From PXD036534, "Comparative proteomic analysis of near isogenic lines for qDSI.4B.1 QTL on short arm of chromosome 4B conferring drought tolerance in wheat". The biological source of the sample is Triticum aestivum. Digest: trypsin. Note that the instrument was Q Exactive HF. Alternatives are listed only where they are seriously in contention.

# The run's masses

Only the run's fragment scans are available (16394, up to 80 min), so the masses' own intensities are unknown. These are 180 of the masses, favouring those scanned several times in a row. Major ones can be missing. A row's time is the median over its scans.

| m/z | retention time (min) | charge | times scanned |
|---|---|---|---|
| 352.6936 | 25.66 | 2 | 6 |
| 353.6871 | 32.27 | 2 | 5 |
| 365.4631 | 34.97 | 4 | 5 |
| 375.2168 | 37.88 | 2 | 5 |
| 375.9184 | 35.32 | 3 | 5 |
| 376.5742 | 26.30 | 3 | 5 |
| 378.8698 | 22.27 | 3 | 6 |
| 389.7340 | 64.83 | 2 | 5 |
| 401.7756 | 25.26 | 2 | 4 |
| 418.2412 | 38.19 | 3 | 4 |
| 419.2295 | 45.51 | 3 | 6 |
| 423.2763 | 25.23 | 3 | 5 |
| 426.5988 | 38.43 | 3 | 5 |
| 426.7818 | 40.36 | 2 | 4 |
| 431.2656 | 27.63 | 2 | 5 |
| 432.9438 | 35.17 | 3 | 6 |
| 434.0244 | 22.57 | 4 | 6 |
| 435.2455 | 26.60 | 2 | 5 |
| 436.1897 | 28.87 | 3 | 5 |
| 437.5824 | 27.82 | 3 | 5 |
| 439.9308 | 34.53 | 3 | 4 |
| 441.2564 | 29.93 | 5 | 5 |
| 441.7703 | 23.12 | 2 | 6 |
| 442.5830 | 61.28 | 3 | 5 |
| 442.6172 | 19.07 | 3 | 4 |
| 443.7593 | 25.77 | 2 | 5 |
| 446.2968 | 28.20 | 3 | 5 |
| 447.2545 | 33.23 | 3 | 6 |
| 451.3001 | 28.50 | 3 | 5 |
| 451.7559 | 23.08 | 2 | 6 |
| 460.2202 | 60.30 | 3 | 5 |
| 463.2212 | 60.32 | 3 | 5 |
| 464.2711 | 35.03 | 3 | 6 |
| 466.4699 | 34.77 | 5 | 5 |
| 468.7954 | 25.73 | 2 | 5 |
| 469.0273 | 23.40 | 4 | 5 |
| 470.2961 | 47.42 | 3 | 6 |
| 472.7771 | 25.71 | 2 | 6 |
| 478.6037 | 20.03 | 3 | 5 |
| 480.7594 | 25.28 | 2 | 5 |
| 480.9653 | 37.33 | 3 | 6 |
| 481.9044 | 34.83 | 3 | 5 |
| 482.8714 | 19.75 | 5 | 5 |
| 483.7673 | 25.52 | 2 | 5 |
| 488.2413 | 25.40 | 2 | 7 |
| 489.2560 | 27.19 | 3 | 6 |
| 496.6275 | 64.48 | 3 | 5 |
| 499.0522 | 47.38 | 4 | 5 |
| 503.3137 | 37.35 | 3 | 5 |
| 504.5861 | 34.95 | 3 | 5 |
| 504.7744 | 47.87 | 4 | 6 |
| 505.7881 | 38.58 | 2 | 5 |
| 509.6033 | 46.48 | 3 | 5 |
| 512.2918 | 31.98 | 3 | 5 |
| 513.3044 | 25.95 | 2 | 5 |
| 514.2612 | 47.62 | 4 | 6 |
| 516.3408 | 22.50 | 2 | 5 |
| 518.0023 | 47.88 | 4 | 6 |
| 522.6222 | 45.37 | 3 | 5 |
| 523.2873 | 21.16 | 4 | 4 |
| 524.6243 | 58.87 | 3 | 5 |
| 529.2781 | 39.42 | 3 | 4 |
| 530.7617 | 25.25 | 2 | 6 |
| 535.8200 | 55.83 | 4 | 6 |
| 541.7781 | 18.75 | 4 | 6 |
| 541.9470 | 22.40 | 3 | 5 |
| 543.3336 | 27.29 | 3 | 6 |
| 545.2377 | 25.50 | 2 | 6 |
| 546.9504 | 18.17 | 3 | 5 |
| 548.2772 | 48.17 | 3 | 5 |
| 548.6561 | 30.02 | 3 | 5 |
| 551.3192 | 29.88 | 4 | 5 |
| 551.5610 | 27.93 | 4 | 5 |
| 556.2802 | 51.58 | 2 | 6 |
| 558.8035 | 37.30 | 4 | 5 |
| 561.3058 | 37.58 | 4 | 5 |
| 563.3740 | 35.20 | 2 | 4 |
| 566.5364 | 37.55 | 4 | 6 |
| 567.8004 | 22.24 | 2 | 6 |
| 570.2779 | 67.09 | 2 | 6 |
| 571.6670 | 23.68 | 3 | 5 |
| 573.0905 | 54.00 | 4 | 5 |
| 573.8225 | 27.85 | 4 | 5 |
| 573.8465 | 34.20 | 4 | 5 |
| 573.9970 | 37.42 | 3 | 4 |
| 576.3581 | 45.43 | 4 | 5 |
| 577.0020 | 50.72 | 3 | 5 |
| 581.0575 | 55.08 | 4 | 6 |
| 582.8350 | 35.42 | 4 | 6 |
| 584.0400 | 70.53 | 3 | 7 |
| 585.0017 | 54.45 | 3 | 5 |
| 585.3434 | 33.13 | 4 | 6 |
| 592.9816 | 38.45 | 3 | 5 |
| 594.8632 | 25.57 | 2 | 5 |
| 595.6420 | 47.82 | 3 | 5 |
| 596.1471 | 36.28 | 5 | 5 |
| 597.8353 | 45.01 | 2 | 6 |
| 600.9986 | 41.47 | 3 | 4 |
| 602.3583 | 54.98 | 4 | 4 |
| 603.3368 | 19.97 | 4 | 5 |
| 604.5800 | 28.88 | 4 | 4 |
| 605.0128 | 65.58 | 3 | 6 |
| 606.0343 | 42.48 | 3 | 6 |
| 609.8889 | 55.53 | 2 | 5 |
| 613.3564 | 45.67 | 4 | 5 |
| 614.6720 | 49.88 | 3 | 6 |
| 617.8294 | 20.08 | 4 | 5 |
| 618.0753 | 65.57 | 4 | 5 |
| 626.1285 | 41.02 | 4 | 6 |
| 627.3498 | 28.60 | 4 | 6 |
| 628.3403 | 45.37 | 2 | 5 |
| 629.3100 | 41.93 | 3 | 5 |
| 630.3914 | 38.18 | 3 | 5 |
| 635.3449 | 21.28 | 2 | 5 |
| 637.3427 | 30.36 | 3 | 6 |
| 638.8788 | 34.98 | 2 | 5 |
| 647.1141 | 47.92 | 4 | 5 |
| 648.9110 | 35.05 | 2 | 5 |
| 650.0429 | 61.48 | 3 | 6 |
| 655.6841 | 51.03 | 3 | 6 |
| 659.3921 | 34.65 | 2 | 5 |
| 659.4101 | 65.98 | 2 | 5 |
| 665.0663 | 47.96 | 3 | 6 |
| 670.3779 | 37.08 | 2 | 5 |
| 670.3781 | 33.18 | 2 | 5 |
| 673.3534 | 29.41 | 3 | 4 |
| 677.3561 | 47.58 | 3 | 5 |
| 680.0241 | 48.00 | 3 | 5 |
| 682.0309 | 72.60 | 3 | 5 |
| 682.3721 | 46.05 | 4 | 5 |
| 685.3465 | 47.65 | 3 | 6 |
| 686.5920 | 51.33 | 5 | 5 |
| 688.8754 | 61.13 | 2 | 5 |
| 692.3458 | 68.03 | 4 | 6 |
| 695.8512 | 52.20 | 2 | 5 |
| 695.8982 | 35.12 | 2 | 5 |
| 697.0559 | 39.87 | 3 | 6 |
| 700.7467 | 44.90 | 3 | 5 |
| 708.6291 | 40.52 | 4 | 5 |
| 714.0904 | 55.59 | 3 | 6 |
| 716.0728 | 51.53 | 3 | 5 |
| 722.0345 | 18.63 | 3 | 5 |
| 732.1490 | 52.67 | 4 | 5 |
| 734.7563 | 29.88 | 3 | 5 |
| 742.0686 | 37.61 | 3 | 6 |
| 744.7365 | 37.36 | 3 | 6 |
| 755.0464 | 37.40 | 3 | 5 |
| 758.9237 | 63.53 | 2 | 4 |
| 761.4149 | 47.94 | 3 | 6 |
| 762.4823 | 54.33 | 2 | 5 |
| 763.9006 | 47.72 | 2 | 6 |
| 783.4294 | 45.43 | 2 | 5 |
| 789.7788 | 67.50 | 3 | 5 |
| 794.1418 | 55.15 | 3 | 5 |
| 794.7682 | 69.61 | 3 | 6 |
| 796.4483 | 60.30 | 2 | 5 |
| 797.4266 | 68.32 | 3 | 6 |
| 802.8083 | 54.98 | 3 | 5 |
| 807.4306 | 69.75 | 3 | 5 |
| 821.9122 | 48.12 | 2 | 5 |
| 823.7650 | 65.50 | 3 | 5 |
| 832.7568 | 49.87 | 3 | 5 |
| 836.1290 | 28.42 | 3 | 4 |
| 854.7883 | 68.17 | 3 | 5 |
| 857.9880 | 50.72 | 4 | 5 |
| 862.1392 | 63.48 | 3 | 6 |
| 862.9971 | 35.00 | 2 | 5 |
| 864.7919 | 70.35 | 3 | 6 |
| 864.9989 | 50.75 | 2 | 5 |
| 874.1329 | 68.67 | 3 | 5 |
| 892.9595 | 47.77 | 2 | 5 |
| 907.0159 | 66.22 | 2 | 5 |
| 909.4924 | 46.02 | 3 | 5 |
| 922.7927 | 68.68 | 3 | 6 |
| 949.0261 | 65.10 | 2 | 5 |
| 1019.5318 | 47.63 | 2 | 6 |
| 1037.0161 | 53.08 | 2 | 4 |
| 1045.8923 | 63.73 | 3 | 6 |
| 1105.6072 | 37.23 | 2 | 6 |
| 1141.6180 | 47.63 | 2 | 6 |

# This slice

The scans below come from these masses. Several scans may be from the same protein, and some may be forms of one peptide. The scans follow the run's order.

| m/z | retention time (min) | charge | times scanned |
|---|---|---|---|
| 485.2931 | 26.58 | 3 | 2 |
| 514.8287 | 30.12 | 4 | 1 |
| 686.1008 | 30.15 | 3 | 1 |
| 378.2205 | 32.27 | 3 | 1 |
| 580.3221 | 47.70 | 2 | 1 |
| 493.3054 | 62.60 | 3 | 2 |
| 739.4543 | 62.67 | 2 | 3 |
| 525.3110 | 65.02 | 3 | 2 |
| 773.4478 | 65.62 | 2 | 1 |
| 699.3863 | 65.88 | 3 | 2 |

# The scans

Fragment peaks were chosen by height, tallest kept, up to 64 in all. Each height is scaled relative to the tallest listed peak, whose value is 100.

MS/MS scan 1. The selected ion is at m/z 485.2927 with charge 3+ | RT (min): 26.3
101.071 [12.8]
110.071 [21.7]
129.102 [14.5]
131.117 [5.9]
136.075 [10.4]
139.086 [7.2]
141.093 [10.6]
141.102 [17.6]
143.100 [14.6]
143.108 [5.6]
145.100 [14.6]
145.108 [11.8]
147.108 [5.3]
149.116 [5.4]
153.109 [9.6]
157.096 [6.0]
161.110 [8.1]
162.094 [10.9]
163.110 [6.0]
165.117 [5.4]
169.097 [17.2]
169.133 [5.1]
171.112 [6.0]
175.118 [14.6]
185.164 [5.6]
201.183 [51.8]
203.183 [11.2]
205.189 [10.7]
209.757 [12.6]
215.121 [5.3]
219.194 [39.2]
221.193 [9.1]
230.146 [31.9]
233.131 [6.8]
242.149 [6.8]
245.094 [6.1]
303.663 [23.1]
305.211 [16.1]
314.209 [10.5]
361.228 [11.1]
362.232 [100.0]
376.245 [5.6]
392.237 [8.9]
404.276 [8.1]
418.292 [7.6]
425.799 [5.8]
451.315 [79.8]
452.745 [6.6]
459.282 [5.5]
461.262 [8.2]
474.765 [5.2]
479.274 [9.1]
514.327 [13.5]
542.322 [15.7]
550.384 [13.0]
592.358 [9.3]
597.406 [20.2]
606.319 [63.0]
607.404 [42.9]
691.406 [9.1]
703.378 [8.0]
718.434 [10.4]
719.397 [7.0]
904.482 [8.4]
Suggested sequence: (itraq8)-GPM(ox)LQGVK(itraq8), 0.99
From: Aconitate hydratase (LOC123105863, A0A3B6KT79)
Assigned peaks:
- imm(Q), 101.071
- intact tag, 305.211
- b1, 362.232
- y1, 451.315
- b2, 459.282
- b3-64, 542.322
- y2, 550.384
- b3, 606.319
- y3, 607.404
- a4, 691.406
- y4-17, 718.434
- b4, 719.397
- b6, 904.482

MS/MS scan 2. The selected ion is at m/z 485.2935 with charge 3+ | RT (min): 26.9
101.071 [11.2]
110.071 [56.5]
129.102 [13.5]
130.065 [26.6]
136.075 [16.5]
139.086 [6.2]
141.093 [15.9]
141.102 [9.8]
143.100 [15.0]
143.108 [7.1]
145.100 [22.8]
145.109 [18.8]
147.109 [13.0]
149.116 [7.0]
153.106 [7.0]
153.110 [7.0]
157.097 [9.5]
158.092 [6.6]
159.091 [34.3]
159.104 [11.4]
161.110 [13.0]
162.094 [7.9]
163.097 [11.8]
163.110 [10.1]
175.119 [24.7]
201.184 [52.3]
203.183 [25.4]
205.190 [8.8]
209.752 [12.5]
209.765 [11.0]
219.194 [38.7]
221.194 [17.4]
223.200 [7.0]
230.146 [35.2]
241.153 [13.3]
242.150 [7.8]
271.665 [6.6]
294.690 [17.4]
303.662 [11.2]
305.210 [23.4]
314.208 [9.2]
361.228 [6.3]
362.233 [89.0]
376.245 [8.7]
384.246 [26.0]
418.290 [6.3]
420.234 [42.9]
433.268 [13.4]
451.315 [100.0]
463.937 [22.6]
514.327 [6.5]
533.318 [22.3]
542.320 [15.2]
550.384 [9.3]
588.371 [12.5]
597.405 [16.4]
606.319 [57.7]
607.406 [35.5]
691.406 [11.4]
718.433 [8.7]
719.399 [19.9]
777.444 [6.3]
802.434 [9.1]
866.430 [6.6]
Same precursor as scan 1. Shared peaks include scan 1's b1, b3, b4, y1, y2 and y3.
Suggested sequence: (itraq8)-GPM(ox)LQGVK(itraq8), 0.99
From: Aconitate hydratase (LOC123105863, A0A3B6KT79)
Assigned peaks:
- imm(Q), 101.071
- intact tag, 305.210
- b1, 362.233
- y1, 451.315
- b3-64, 542.320
- y2, 550.384
- b3, 606.319
- y3, 607.406
- a4, 691.406
- y4-17, 718.433
- b4, 719.399

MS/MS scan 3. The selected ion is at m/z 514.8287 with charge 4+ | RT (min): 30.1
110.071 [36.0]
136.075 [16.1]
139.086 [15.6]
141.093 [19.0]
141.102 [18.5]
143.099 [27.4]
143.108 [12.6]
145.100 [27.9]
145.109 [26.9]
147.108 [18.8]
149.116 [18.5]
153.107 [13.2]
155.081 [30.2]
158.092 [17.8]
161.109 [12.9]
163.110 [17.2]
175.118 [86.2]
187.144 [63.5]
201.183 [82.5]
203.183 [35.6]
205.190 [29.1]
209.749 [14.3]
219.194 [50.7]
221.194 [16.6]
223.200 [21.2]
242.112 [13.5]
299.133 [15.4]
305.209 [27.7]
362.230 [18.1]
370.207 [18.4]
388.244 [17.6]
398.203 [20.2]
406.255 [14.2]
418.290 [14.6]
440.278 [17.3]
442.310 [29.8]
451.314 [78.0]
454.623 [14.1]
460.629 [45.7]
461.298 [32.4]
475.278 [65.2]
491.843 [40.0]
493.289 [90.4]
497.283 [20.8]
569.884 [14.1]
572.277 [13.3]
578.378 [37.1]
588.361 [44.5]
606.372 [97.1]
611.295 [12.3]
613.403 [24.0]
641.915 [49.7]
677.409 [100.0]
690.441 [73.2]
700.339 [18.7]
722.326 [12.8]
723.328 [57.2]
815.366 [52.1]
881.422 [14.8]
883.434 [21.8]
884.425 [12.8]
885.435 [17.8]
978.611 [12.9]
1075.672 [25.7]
Suggested sequence: (itraq8)-TSLAPGSGVVK(itraq8)K(itraq8), 0.99
From: Aconitate hydratase (LOC123105863, A0A3B6KT79)
Assigned peaks:
- PGS internal, 242.112
- PGSG internal, 299.133
- intact tag, 305.209
- PGSGV internal, 398.203
- b1, 406.255
- y2^2+, 442.310
- y1, 451.314
- y8^3+, 460.629
- b2-18, 475.278
- y3^2+, 491.843
- b2, 493.289
- y5^2+, 569.884
- a3, 578.378
- b3-18, 588.361
- b3, 606.372
- y6^2+, 613.403
- y7^2+, 641.915
- b4, 677.409
- y8^2+, 690.441

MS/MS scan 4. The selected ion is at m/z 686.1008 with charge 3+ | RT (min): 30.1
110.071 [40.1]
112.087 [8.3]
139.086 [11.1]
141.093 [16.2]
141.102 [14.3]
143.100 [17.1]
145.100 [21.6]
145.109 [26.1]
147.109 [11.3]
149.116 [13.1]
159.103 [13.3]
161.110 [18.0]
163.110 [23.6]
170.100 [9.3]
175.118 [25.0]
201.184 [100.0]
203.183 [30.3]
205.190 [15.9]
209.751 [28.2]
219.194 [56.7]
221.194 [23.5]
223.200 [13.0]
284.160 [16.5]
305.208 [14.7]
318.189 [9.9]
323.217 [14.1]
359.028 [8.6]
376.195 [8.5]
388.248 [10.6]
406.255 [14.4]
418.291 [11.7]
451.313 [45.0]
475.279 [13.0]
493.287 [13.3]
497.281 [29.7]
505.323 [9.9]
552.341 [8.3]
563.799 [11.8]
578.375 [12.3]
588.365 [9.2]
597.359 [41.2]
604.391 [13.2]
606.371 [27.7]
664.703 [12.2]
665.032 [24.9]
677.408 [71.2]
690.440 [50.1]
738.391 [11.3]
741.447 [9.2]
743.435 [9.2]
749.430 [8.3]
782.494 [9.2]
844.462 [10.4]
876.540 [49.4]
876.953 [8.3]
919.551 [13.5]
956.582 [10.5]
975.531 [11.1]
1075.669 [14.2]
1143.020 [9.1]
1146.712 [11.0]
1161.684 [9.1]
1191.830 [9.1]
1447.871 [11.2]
The same neutral mass as scan 3, at another charge and at about the same time. The peaks in common include scan 3's b1, b2, b3, b4, y1 and y8^2+.
Suggested sequence: (itraq8)-TSLAPGSGVVK(itraq8)K(itraq8), 0.99
From: Aconitate hydratase (LOC123105863, A0A3B6KT79)
Assigned peaks:
- intact tag, 305.208
- b1, 406.255
- y1, 451.313
- b2-18, 475.279
- b2, 493.287
- a3, 578.375
- b3-18, 588.365
- y6-18^2+, 604.391
- b3, 606.371
- b4, 677.408
- y8^2+, 690.440
- y10^2+, 782.494
- b8, 975.531

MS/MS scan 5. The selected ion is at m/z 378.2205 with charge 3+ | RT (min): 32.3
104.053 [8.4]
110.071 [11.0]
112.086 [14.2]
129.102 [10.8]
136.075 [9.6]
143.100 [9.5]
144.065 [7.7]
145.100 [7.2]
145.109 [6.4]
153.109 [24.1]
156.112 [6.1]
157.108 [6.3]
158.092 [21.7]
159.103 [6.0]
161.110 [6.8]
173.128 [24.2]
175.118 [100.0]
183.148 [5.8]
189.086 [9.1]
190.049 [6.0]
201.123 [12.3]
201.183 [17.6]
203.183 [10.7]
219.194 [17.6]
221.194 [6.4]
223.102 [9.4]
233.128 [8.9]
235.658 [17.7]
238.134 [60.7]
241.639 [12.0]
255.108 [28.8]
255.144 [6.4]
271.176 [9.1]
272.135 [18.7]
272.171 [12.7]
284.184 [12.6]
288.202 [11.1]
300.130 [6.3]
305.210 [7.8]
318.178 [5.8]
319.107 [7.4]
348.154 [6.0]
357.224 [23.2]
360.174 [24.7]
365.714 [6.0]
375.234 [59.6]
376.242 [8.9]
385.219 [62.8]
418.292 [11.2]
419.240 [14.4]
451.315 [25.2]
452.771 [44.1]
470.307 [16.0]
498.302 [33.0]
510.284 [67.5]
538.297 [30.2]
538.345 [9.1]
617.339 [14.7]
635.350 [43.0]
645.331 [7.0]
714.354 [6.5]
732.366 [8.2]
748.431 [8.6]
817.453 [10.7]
Suggested sequence: IDRLPYSIR, 0.99
From: Aconitate hydratase (LOC123105863, A0A3B6KT79)
Assigned peaks:
- imm(R-17), 112.086
- imm(Y), 136.075
- y1-18, 157.108
- y1-17, 158.092
- y1, 175.118
- a2, 201.123
- y2-17, 271.176
- DR internal, 272.135
- y2, 288.202
- y5^2+, 318.178
- PYS internal, 348.154
- a3, 357.224
- y6-18^2+, 365.714
- y3, 375.234
- b3, 385.219
- y7^2+, 452.771
- a4, 470.307
- b4, 498.302
- y8^2+, 510.284
- y4, 538.297
- y5-18, 617.339
- y5, 635.350
- y6, 748.431

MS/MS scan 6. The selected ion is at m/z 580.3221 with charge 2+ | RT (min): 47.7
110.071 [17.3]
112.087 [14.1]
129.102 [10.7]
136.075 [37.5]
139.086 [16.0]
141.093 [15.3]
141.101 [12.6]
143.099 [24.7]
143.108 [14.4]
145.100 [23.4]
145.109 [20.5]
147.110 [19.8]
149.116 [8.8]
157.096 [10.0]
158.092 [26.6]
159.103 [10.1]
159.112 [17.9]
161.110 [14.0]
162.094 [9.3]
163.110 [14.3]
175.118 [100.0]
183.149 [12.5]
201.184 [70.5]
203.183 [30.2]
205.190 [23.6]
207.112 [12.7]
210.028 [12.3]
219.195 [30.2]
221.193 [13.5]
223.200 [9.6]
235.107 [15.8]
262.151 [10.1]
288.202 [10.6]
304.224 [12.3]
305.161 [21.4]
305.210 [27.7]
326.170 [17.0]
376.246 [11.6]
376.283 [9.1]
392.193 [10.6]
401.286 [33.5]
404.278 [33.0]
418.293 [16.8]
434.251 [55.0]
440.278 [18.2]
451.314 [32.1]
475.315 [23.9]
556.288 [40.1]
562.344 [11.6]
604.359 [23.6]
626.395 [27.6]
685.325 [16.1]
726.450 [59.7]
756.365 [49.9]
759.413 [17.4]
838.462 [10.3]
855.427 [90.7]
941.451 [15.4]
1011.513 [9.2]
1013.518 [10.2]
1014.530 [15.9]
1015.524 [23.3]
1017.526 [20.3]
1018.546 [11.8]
Suggested sequence: (itraq8)-VAEFSFR, 0.98
From: Aconitate hydratase (LOC123105863, A0A3B6KT79)
Assigned peaks:
- imm(R-17), 112.087
- y1-17, 158.092
- y1, 175.118
- y2-17, 305.161
- intact tag, 305.210
- a1, 376.283
- y3-17, 392.193
- b1, 404.278
- b2, 475.315
- y4, 556.288
- b3, 604.359
- y5, 685.325
- y6, 756.365
- b5, 838.462

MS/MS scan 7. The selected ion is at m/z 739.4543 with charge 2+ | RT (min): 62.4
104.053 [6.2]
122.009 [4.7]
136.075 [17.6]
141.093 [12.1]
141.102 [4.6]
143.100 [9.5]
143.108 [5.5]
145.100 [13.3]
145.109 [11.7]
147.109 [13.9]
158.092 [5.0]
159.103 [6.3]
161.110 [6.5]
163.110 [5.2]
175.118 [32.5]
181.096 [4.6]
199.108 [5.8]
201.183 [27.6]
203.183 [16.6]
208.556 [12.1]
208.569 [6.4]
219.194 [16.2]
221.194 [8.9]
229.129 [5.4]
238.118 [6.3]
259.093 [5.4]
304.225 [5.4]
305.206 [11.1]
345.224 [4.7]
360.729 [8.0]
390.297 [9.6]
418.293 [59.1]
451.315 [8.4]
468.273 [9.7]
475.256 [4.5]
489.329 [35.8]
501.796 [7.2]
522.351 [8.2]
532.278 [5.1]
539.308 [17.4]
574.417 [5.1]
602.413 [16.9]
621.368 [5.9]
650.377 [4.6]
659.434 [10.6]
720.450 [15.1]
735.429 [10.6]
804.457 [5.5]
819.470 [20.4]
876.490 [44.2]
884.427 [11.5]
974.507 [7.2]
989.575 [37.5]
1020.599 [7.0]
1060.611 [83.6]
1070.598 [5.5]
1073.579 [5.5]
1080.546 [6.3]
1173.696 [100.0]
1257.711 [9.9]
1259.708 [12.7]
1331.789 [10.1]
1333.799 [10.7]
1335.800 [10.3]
Suggested sequence: (itraq8)-LALGPTYLVAR, 0.99
From: Ribokinase (LOC123078745, A0A3B6EGN4)
Assigned peaks:
- imm(Y), 136.075
- y1-17, 158.092
- y1, 175.118
- PT-18 internal, 181.096
- PT internal, 199.108
- y2-17, 229.129
- y3, 345.224
- a1, 390.297
- b1, 418.293
- PTYL internal, 475.256
- b2, 489.329
- a3, 574.417
- b3, 602.413
- y5, 621.368
- b4, 659.434
- y7, 819.470
- y8, 876.490
- y9, 989.575
- b7, 1020.599
- y10, 1060.611

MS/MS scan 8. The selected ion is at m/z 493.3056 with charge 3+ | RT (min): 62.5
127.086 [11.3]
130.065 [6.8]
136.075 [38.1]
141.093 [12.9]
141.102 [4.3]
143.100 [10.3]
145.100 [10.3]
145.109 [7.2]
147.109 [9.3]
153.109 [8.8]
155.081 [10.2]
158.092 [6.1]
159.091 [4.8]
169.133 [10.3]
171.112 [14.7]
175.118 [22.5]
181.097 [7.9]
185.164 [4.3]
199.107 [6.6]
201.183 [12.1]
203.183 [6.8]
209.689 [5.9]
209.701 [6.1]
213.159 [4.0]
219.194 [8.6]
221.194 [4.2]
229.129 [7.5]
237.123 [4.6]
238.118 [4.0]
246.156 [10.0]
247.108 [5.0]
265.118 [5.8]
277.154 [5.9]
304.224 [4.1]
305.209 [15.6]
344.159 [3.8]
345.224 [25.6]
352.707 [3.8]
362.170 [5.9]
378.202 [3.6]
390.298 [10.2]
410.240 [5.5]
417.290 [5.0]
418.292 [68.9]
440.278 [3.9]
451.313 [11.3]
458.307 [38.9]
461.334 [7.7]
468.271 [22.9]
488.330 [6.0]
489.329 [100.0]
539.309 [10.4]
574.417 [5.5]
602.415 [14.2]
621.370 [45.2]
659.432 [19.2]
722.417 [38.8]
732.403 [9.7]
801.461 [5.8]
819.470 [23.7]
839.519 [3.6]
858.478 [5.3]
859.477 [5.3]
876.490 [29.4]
Same neutral mass as scan 7, at another charge and at about the same time. The peaks in common include scan 7's b2, b3, b4, y1, y3, y5, y7 and y8.
Suggested sequence: (itraq8)-LALGPTYLVAR, 0.99
From: Ribokinase (LOC123078745, A0A3B6EGN4)
Assigned peaks:
- GP-28 internal, 127.086
- imm(Y), 136.075
- GP internal, 155.081
- y1-17, 158.092
- LG internal, 171.112
- y1, 175.118
- PT-18 internal, 181.097
- LV-28 internal, 185.164
- PT internal, 199.107
- LV internal, 213.159
- y2-17, 229.129
- TY-28 internal, 237.123
- y2, 246.156
- TY-18 internal, 247.108
- TY internal, 265.118
- YL internal, 277.154
- intact tag, 305.209
- PTY-18 internal, 344.159
- y3, 345.224
- y6-18^2+, 352.707
- PTY internal, 362.170
- TYL internal, 378.202
- a1, 390.298
- y7^2+, 410.240
- b1, 418.292
- y4, 458.307
- a2, 461.334
- b2, 489.329
- a3, 574.417
- b3, 602.415
- y5, 621.370
- b4, 659.432
- y6, 722.417
- y7-18, 801.461
- y7, 819.470
- b6-18, 839.519
- y8-18, 858.478
- y8-18 13C, 859.477
- y8, 876.490

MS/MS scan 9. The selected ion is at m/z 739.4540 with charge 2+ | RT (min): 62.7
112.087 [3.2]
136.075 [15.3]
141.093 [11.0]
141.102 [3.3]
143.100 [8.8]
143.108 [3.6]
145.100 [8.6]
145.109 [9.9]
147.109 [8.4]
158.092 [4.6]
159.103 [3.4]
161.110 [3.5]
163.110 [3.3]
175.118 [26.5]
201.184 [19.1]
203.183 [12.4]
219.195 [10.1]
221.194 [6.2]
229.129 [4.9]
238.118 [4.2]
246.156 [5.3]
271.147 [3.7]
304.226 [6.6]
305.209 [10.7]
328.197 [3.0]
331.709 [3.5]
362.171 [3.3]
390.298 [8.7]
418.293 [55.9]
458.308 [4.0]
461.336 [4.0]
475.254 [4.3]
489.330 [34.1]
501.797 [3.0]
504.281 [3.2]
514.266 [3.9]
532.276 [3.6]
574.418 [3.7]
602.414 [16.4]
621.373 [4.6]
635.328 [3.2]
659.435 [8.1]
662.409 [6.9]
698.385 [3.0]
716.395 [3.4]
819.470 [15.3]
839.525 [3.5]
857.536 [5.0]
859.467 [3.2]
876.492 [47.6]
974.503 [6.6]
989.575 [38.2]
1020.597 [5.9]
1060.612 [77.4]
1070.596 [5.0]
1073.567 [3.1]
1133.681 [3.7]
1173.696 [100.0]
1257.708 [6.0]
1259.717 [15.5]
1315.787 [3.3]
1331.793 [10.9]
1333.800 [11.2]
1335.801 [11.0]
The same precursor as scan 7 and at about the same time. Recurring here: that scan's b4, b7, y1, y5, y7, y8, y9 and y10.
Suggested sequence: (itraq8)-LALGPTYLVAR, 0.99
From: Ribokinase (LOC123078745, A0A3B6EGN4)
Assigned peaks:
- imm(R-17), 112.087
- imm(Y), 136.075
- y1-17, 158.092
- y1, 175.118
- y2-17, 229.129
- y2, 246.156
- intact tag, 305.209
- y3-17, 328.197
- PTY internal, 362.171
- a1, 390.298
- b1, 418.293
- y4, 458.308
- a2, 461.336
- PTYL internal, 475.254
- b2, 489.330
- a3, 574.418
- b3, 602.414
- y5, 621.373
- b4, 659.435
- y7, 819.470
- b6-18, 839.525
- b6, 857.536
- y8-17, 859.467
- y8, 876.492
- y9, 989.575
- b7, 1020.597
- y10, 1060.612
- b8, 1133.681

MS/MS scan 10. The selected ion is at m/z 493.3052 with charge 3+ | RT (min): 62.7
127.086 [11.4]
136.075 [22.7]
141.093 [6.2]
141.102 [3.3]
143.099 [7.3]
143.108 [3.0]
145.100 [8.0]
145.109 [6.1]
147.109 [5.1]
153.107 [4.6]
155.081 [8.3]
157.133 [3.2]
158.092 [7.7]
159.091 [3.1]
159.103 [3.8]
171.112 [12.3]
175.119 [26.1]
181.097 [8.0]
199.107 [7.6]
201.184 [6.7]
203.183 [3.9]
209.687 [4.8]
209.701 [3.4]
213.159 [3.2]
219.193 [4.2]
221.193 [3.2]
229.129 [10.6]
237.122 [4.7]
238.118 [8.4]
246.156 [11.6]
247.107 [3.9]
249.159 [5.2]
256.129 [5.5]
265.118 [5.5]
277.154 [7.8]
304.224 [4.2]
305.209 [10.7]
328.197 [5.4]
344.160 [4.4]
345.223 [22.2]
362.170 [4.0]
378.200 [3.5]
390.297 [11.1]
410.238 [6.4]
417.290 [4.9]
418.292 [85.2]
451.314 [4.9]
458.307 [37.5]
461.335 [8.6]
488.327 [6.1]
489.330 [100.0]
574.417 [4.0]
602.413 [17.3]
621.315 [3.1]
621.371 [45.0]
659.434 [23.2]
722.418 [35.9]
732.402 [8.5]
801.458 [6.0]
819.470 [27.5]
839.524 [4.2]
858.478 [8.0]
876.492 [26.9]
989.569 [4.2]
Same neutral mass as scan 7, in a different charge state and at about the same time. Recurring here: scan 7's b3, b4, y1, y3, y5, y7, y8 and y9.
Suggested sequence: (itraq8)-LALGPTYLVAR, 0.99
From: Ribokinase (LOC123078745, A0A3B6EGN4)
Assigned peaks:
- GP-28 internal, 127.086
- imm(Y), 136.075
- GP internal, 155.081
- y1-17, 158.092
- LG internal, 171.112
- y1, 175.119
- PT-18 internal, 181.097
- PT internal, 199.107
- LV internal, 213.159
- y2-17, 229.129
- TY-28 internal, 237.122
- GPT-18 internal, 238.118
- y2, 246.156
- TY-18 internal, 247.107
- YL-28 internal, 249.159
- GPT internal, 256.129
- TY internal, 265.118
- YL internal, 277.154
- y3-17, 328.197
- PTY-18 internal, 344.160
- y3, 345.223
- PTY internal, 362.170
- TYL internal, 378.200
- a1, 390.297
- y7^2+, 410.238
- b1, 418.292
- y4, 458.307
- a2, 461.335
- b2, 489.330
- a3, 574.417
- b3, 602.413
- y5, 621.371
- b4, 659.434
- y6, 722.418
- y7-18, 801.458
- y7, 819.470
- b6-18, 839.524
- y8-18, 858.478
- y8, 876.492
- y9, 989.569

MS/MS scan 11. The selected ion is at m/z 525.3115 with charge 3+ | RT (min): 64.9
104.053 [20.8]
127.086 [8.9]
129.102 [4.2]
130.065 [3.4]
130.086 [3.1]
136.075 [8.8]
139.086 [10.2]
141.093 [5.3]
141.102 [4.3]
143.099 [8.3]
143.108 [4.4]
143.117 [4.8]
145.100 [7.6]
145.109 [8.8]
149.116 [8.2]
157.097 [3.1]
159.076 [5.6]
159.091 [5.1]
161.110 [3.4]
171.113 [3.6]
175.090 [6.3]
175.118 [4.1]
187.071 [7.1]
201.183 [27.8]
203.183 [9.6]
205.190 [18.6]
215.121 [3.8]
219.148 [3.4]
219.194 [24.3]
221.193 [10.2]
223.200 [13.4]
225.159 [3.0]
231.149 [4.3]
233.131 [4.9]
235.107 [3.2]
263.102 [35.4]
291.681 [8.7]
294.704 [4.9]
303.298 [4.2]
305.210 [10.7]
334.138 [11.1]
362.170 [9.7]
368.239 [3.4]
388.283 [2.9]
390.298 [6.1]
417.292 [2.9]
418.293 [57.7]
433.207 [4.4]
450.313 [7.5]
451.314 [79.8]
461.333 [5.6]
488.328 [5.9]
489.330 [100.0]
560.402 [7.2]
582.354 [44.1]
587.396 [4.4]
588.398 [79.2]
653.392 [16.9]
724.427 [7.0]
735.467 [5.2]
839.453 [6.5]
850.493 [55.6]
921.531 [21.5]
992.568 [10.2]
Suggested sequence: (itraq8)-LAVFDAAMK(itraq8), 0.99
From: Aconitate hydratase (LOC123105863, A0A3B6KT79)
Assigned peaks:
- imm(M), 104.053
- AV-28 internal, 143.117
- DA-28 internal, 159.076
- AV internal, 171.113
- DA internal, 187.071
- FD-28 internal, 235.107
- FD internal, 263.102
- y2^2+, 291.681
- intact tag, 305.210
- FDA internal, 334.138
- VFD internal, 362.170
- a1, 390.298
- b1, 418.293
- AVFD internal, 433.207
- y1, 451.314
- a2, 461.333
- b2, 489.330
- a3, 560.402
- y2, 582.354
- b3, 588.398
- y3, 653.392
- y4, 724.427
- b4, 735.467
- y5, 839.453
- b5, 850.493
- b6, 921.531
- b7, 992.568

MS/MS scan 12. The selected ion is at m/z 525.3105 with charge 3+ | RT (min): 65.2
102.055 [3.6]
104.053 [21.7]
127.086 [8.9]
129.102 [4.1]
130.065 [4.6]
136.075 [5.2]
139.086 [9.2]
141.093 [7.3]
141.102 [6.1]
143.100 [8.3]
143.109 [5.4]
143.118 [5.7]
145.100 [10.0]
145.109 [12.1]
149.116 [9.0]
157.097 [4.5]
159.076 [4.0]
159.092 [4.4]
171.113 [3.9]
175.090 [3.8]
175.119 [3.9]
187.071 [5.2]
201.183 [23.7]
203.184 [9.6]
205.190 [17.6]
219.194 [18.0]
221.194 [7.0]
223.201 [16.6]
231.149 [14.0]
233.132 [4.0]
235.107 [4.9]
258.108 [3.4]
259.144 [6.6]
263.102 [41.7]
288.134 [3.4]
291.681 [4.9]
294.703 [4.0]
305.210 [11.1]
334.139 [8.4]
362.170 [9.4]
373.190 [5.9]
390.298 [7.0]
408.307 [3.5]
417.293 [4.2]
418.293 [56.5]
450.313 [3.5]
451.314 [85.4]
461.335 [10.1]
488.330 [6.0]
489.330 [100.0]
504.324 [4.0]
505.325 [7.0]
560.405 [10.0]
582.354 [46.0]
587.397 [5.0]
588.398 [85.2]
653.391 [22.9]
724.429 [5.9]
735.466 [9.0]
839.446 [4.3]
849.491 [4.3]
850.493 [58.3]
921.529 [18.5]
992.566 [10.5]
The same precursor as scan 11 and at about the same time. Shared peaks include scan 11's b6, b7, y1, y2, y2^2+, y3, y4 and y5.
Suggested sequence: (itraq8)-LAVFDAAMK(itraq8), 0.99
From: Aconitate hydratase (LOC123105863, A0A3B6KT79)
Assigned peaks:
- imm(M), 104.053
- AV-28 internal, 143.118
- DA-28 internal, 159.076
- AV internal, 171.113
- DA internal, 187.071
- FD-28 internal, 235.107
- DAA internal, 258.108
- FD internal, 263.102
- y2^2+, 291.681
- intact tag, 305.210
- FDA internal, 334.139
- VFD internal, 362.170
- a1, 390.298
- b1, 418.293
- y1, 451.314
- a2, 461.335
- b2, 489.330
- a3, 560.405
- y2, 582.354
- b3, 588.398
- y3, 653.391
- y4, 724.429
- b4, 735.466
- y5, 839.446
- b5, 850.493
- b6, 921.529
- b7, 992.566

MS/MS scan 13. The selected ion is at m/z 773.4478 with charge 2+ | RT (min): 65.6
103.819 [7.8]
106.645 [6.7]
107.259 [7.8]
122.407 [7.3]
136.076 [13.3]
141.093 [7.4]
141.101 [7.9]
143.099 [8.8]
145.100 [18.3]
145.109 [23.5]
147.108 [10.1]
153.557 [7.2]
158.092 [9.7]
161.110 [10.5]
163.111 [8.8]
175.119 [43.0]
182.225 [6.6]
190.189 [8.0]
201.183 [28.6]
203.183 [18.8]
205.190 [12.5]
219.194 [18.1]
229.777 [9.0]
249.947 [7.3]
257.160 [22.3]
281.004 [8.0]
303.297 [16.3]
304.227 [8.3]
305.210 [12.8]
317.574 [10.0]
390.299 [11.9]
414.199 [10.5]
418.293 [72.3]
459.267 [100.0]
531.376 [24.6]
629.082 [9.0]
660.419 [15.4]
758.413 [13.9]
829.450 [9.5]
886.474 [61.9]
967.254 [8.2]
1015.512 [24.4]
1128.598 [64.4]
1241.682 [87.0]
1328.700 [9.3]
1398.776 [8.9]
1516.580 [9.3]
Suggested sequence: (itraq8)-LLEGALADAGGVR, 0.99
From: Ribokinase (LOC123078745, A0A3B6EGN4)
Assigned peaks:
- y1-17, 158.092
- y1, 175.119
- y2-17, 257.160
- intact tag, 305.210
- a1, 390.299
- b1, 418.293
- y5, 459.267
- b2, 531.376
- b3, 660.419
- y8, 758.413
- y9, 829.450
- y10, 886.474
- y11, 1015.512
- y12, 1128.598

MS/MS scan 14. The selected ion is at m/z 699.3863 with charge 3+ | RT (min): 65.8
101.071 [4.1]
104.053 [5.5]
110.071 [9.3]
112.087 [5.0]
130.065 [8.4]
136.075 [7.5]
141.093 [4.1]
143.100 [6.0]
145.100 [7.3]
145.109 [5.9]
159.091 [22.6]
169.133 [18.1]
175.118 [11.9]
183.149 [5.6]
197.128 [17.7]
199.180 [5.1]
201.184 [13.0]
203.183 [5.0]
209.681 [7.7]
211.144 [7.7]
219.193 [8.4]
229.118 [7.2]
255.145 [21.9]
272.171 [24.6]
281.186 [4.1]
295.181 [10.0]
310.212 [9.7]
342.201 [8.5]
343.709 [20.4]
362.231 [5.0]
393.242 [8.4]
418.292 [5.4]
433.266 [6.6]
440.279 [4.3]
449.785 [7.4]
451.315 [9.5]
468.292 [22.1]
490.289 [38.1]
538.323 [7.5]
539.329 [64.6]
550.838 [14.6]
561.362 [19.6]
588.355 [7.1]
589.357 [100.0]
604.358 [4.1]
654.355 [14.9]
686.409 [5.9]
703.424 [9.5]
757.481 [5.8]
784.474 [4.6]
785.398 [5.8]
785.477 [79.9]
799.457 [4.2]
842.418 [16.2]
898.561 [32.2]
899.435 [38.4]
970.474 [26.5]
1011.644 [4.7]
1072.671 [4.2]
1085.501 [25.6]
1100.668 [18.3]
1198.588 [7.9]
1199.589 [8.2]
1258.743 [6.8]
Suggested sequence: (itraq8)-GAGVPVILDAGGMDAPVPR, 0.99
From: Ribokinase (LOC123078745, A0A3B6EGN4)
Assigned peaks:
- imm(M), 104.053
- imm(R-17), 112.087
- VP-28 internal, 169.133
- y1, 175.118
- VP internal, 197.128
- LD internal, 229.118
- y2-17, 255.145
- y2, 272.171
- PVI internal, 310.212
- ILD internal, 342.201
- b1, 362.231
- b2, 433.266
- y4, 468.292
- b3, 490.289
- PVILD internal, 538.323
- y5, 539.329
- a4, 561.362
- b4, 589.357
- y6, 654.355
- b5, 686.409
- a6, 757.481
- y7, 785.398
- b6, 785.477
- y8, 842.418
- b7, 898.561
- y9, 899.435
- y10, 970.474
- b8, 1011.644
- y11, 1085.501
- y12, 1198.588
- y12 13C, 1199.589

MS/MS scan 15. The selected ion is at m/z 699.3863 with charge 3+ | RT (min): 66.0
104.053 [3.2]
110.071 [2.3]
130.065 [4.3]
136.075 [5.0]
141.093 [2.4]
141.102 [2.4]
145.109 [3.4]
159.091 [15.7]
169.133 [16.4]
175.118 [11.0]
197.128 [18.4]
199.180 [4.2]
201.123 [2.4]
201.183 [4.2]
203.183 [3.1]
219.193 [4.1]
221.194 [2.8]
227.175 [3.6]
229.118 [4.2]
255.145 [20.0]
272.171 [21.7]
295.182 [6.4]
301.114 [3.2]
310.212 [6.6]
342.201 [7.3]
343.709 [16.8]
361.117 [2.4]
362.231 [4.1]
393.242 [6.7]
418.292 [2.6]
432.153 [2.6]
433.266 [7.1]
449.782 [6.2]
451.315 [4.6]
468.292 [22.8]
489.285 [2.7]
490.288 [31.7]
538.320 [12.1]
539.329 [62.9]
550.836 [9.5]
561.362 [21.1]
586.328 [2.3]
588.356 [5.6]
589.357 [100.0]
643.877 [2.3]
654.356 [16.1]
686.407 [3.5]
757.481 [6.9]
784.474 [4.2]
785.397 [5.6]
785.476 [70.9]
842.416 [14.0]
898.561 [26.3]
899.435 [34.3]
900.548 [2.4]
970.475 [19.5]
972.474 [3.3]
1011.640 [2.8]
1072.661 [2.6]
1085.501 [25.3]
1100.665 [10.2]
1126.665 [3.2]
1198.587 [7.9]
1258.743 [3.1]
Same precursor as scan 14 and at about the same time. The peaks in common include scan 14's y5, y6, y7, y8, y9, y10, y11 and y12.
Suggested sequence: (itraq8)-GAGVPVILDAGGMDAPVPR, 0.99
From: Ribokinase (LOC123078745, A0A3B6EGN4)
Assigned peaks:
- imm(M), 104.053
- VP-28 internal, 169.133
- y1, 175.118
- VP internal, 197.128
- IL-28 internal, 199.180
- LD-28 internal, 201.123
- IL internal, 227.175
- LD internal, 229.118
- y2-17, 255.145
- y2, 272.171
- DAGG internal, 301.114
- PVI internal, 310.212
- ILD internal, 342.201
- GGMD internal, 361.117
- b1, 362.231
- b2, 433.266
- y4, 468.292
- b3, 490.288
- PVILD internal, 538.320
- y5, 539.329
- a4, 561.362
- b4, 589.357
- y6, 654.356
- b5, 686.407
- a6, 757.481
- y7, 785.397
- b6, 785.476
- y8, 842.416
- b7, 898.561
- y9, 899.435
- y10, 970.475
- b8, 1011.640
- y11, 1085.501
- b9, 1126.665
- y12, 1198.587

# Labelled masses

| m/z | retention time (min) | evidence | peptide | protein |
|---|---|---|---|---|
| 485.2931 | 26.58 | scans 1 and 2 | (itraq8)-GPM(ox)LQGVK(itraq8) | Aconitate hydratase (A0A3B6KT79) |
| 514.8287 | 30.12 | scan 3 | (itraq8)-TSLAPGSGVVK(itraq8)K(itraq8) | Aconitate hydratase (A0A3B6KT79) |
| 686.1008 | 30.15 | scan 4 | (itraq8)-TSLAPGSGVVK(itraq8)K(itraq8) | Aconitate hydratase (A0A3B6KT79) |
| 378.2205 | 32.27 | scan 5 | IDRLPYSIR | Aconitate hydratase (A0A3B6KT79) |
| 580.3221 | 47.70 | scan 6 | (itraq8)-VAEFSFR | Aconitate hydratase (A0A3B6KT79) |
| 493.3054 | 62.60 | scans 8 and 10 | (itraq8)-LALGPTYLVAR | Ribokinase (A0A3B6EGN4) |
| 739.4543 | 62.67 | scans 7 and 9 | (itraq8)-LALGPTYLVAR | Ribokinase (A0A3B6EGN4) |
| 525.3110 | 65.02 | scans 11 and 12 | (itraq8)-LAVFDAAMK(itraq8) | Aconitate hydratase (A0A3B6KT79) |
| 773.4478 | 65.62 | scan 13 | (itraq8)-LLEGALADAGGVR | Ribokinase (A0A3B6EGN4) |
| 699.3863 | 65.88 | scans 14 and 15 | (itraq8)-GAGVPVILDAGGMDAPVPR | Ribokinase (A0A3B6EGN4) |

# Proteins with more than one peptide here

- Scans 1, 2, 3, 4, 5, 6, 11 and 12: 5 peptides of Aconitate hydratase (LOC123105863, A0A3B6KT79). These scans cover residues 132-140, 512-518, 569-580, 851-859 and 887-894 of its 995 residues.
- Scans 7, 8, 9, 10, 13, 14 and 15: 3 peptides of Ribokinase (LOC123078745, A0A3B6EGN4). These scans cover residues 98-108, 117-129 and 205-223 of its 361 residues.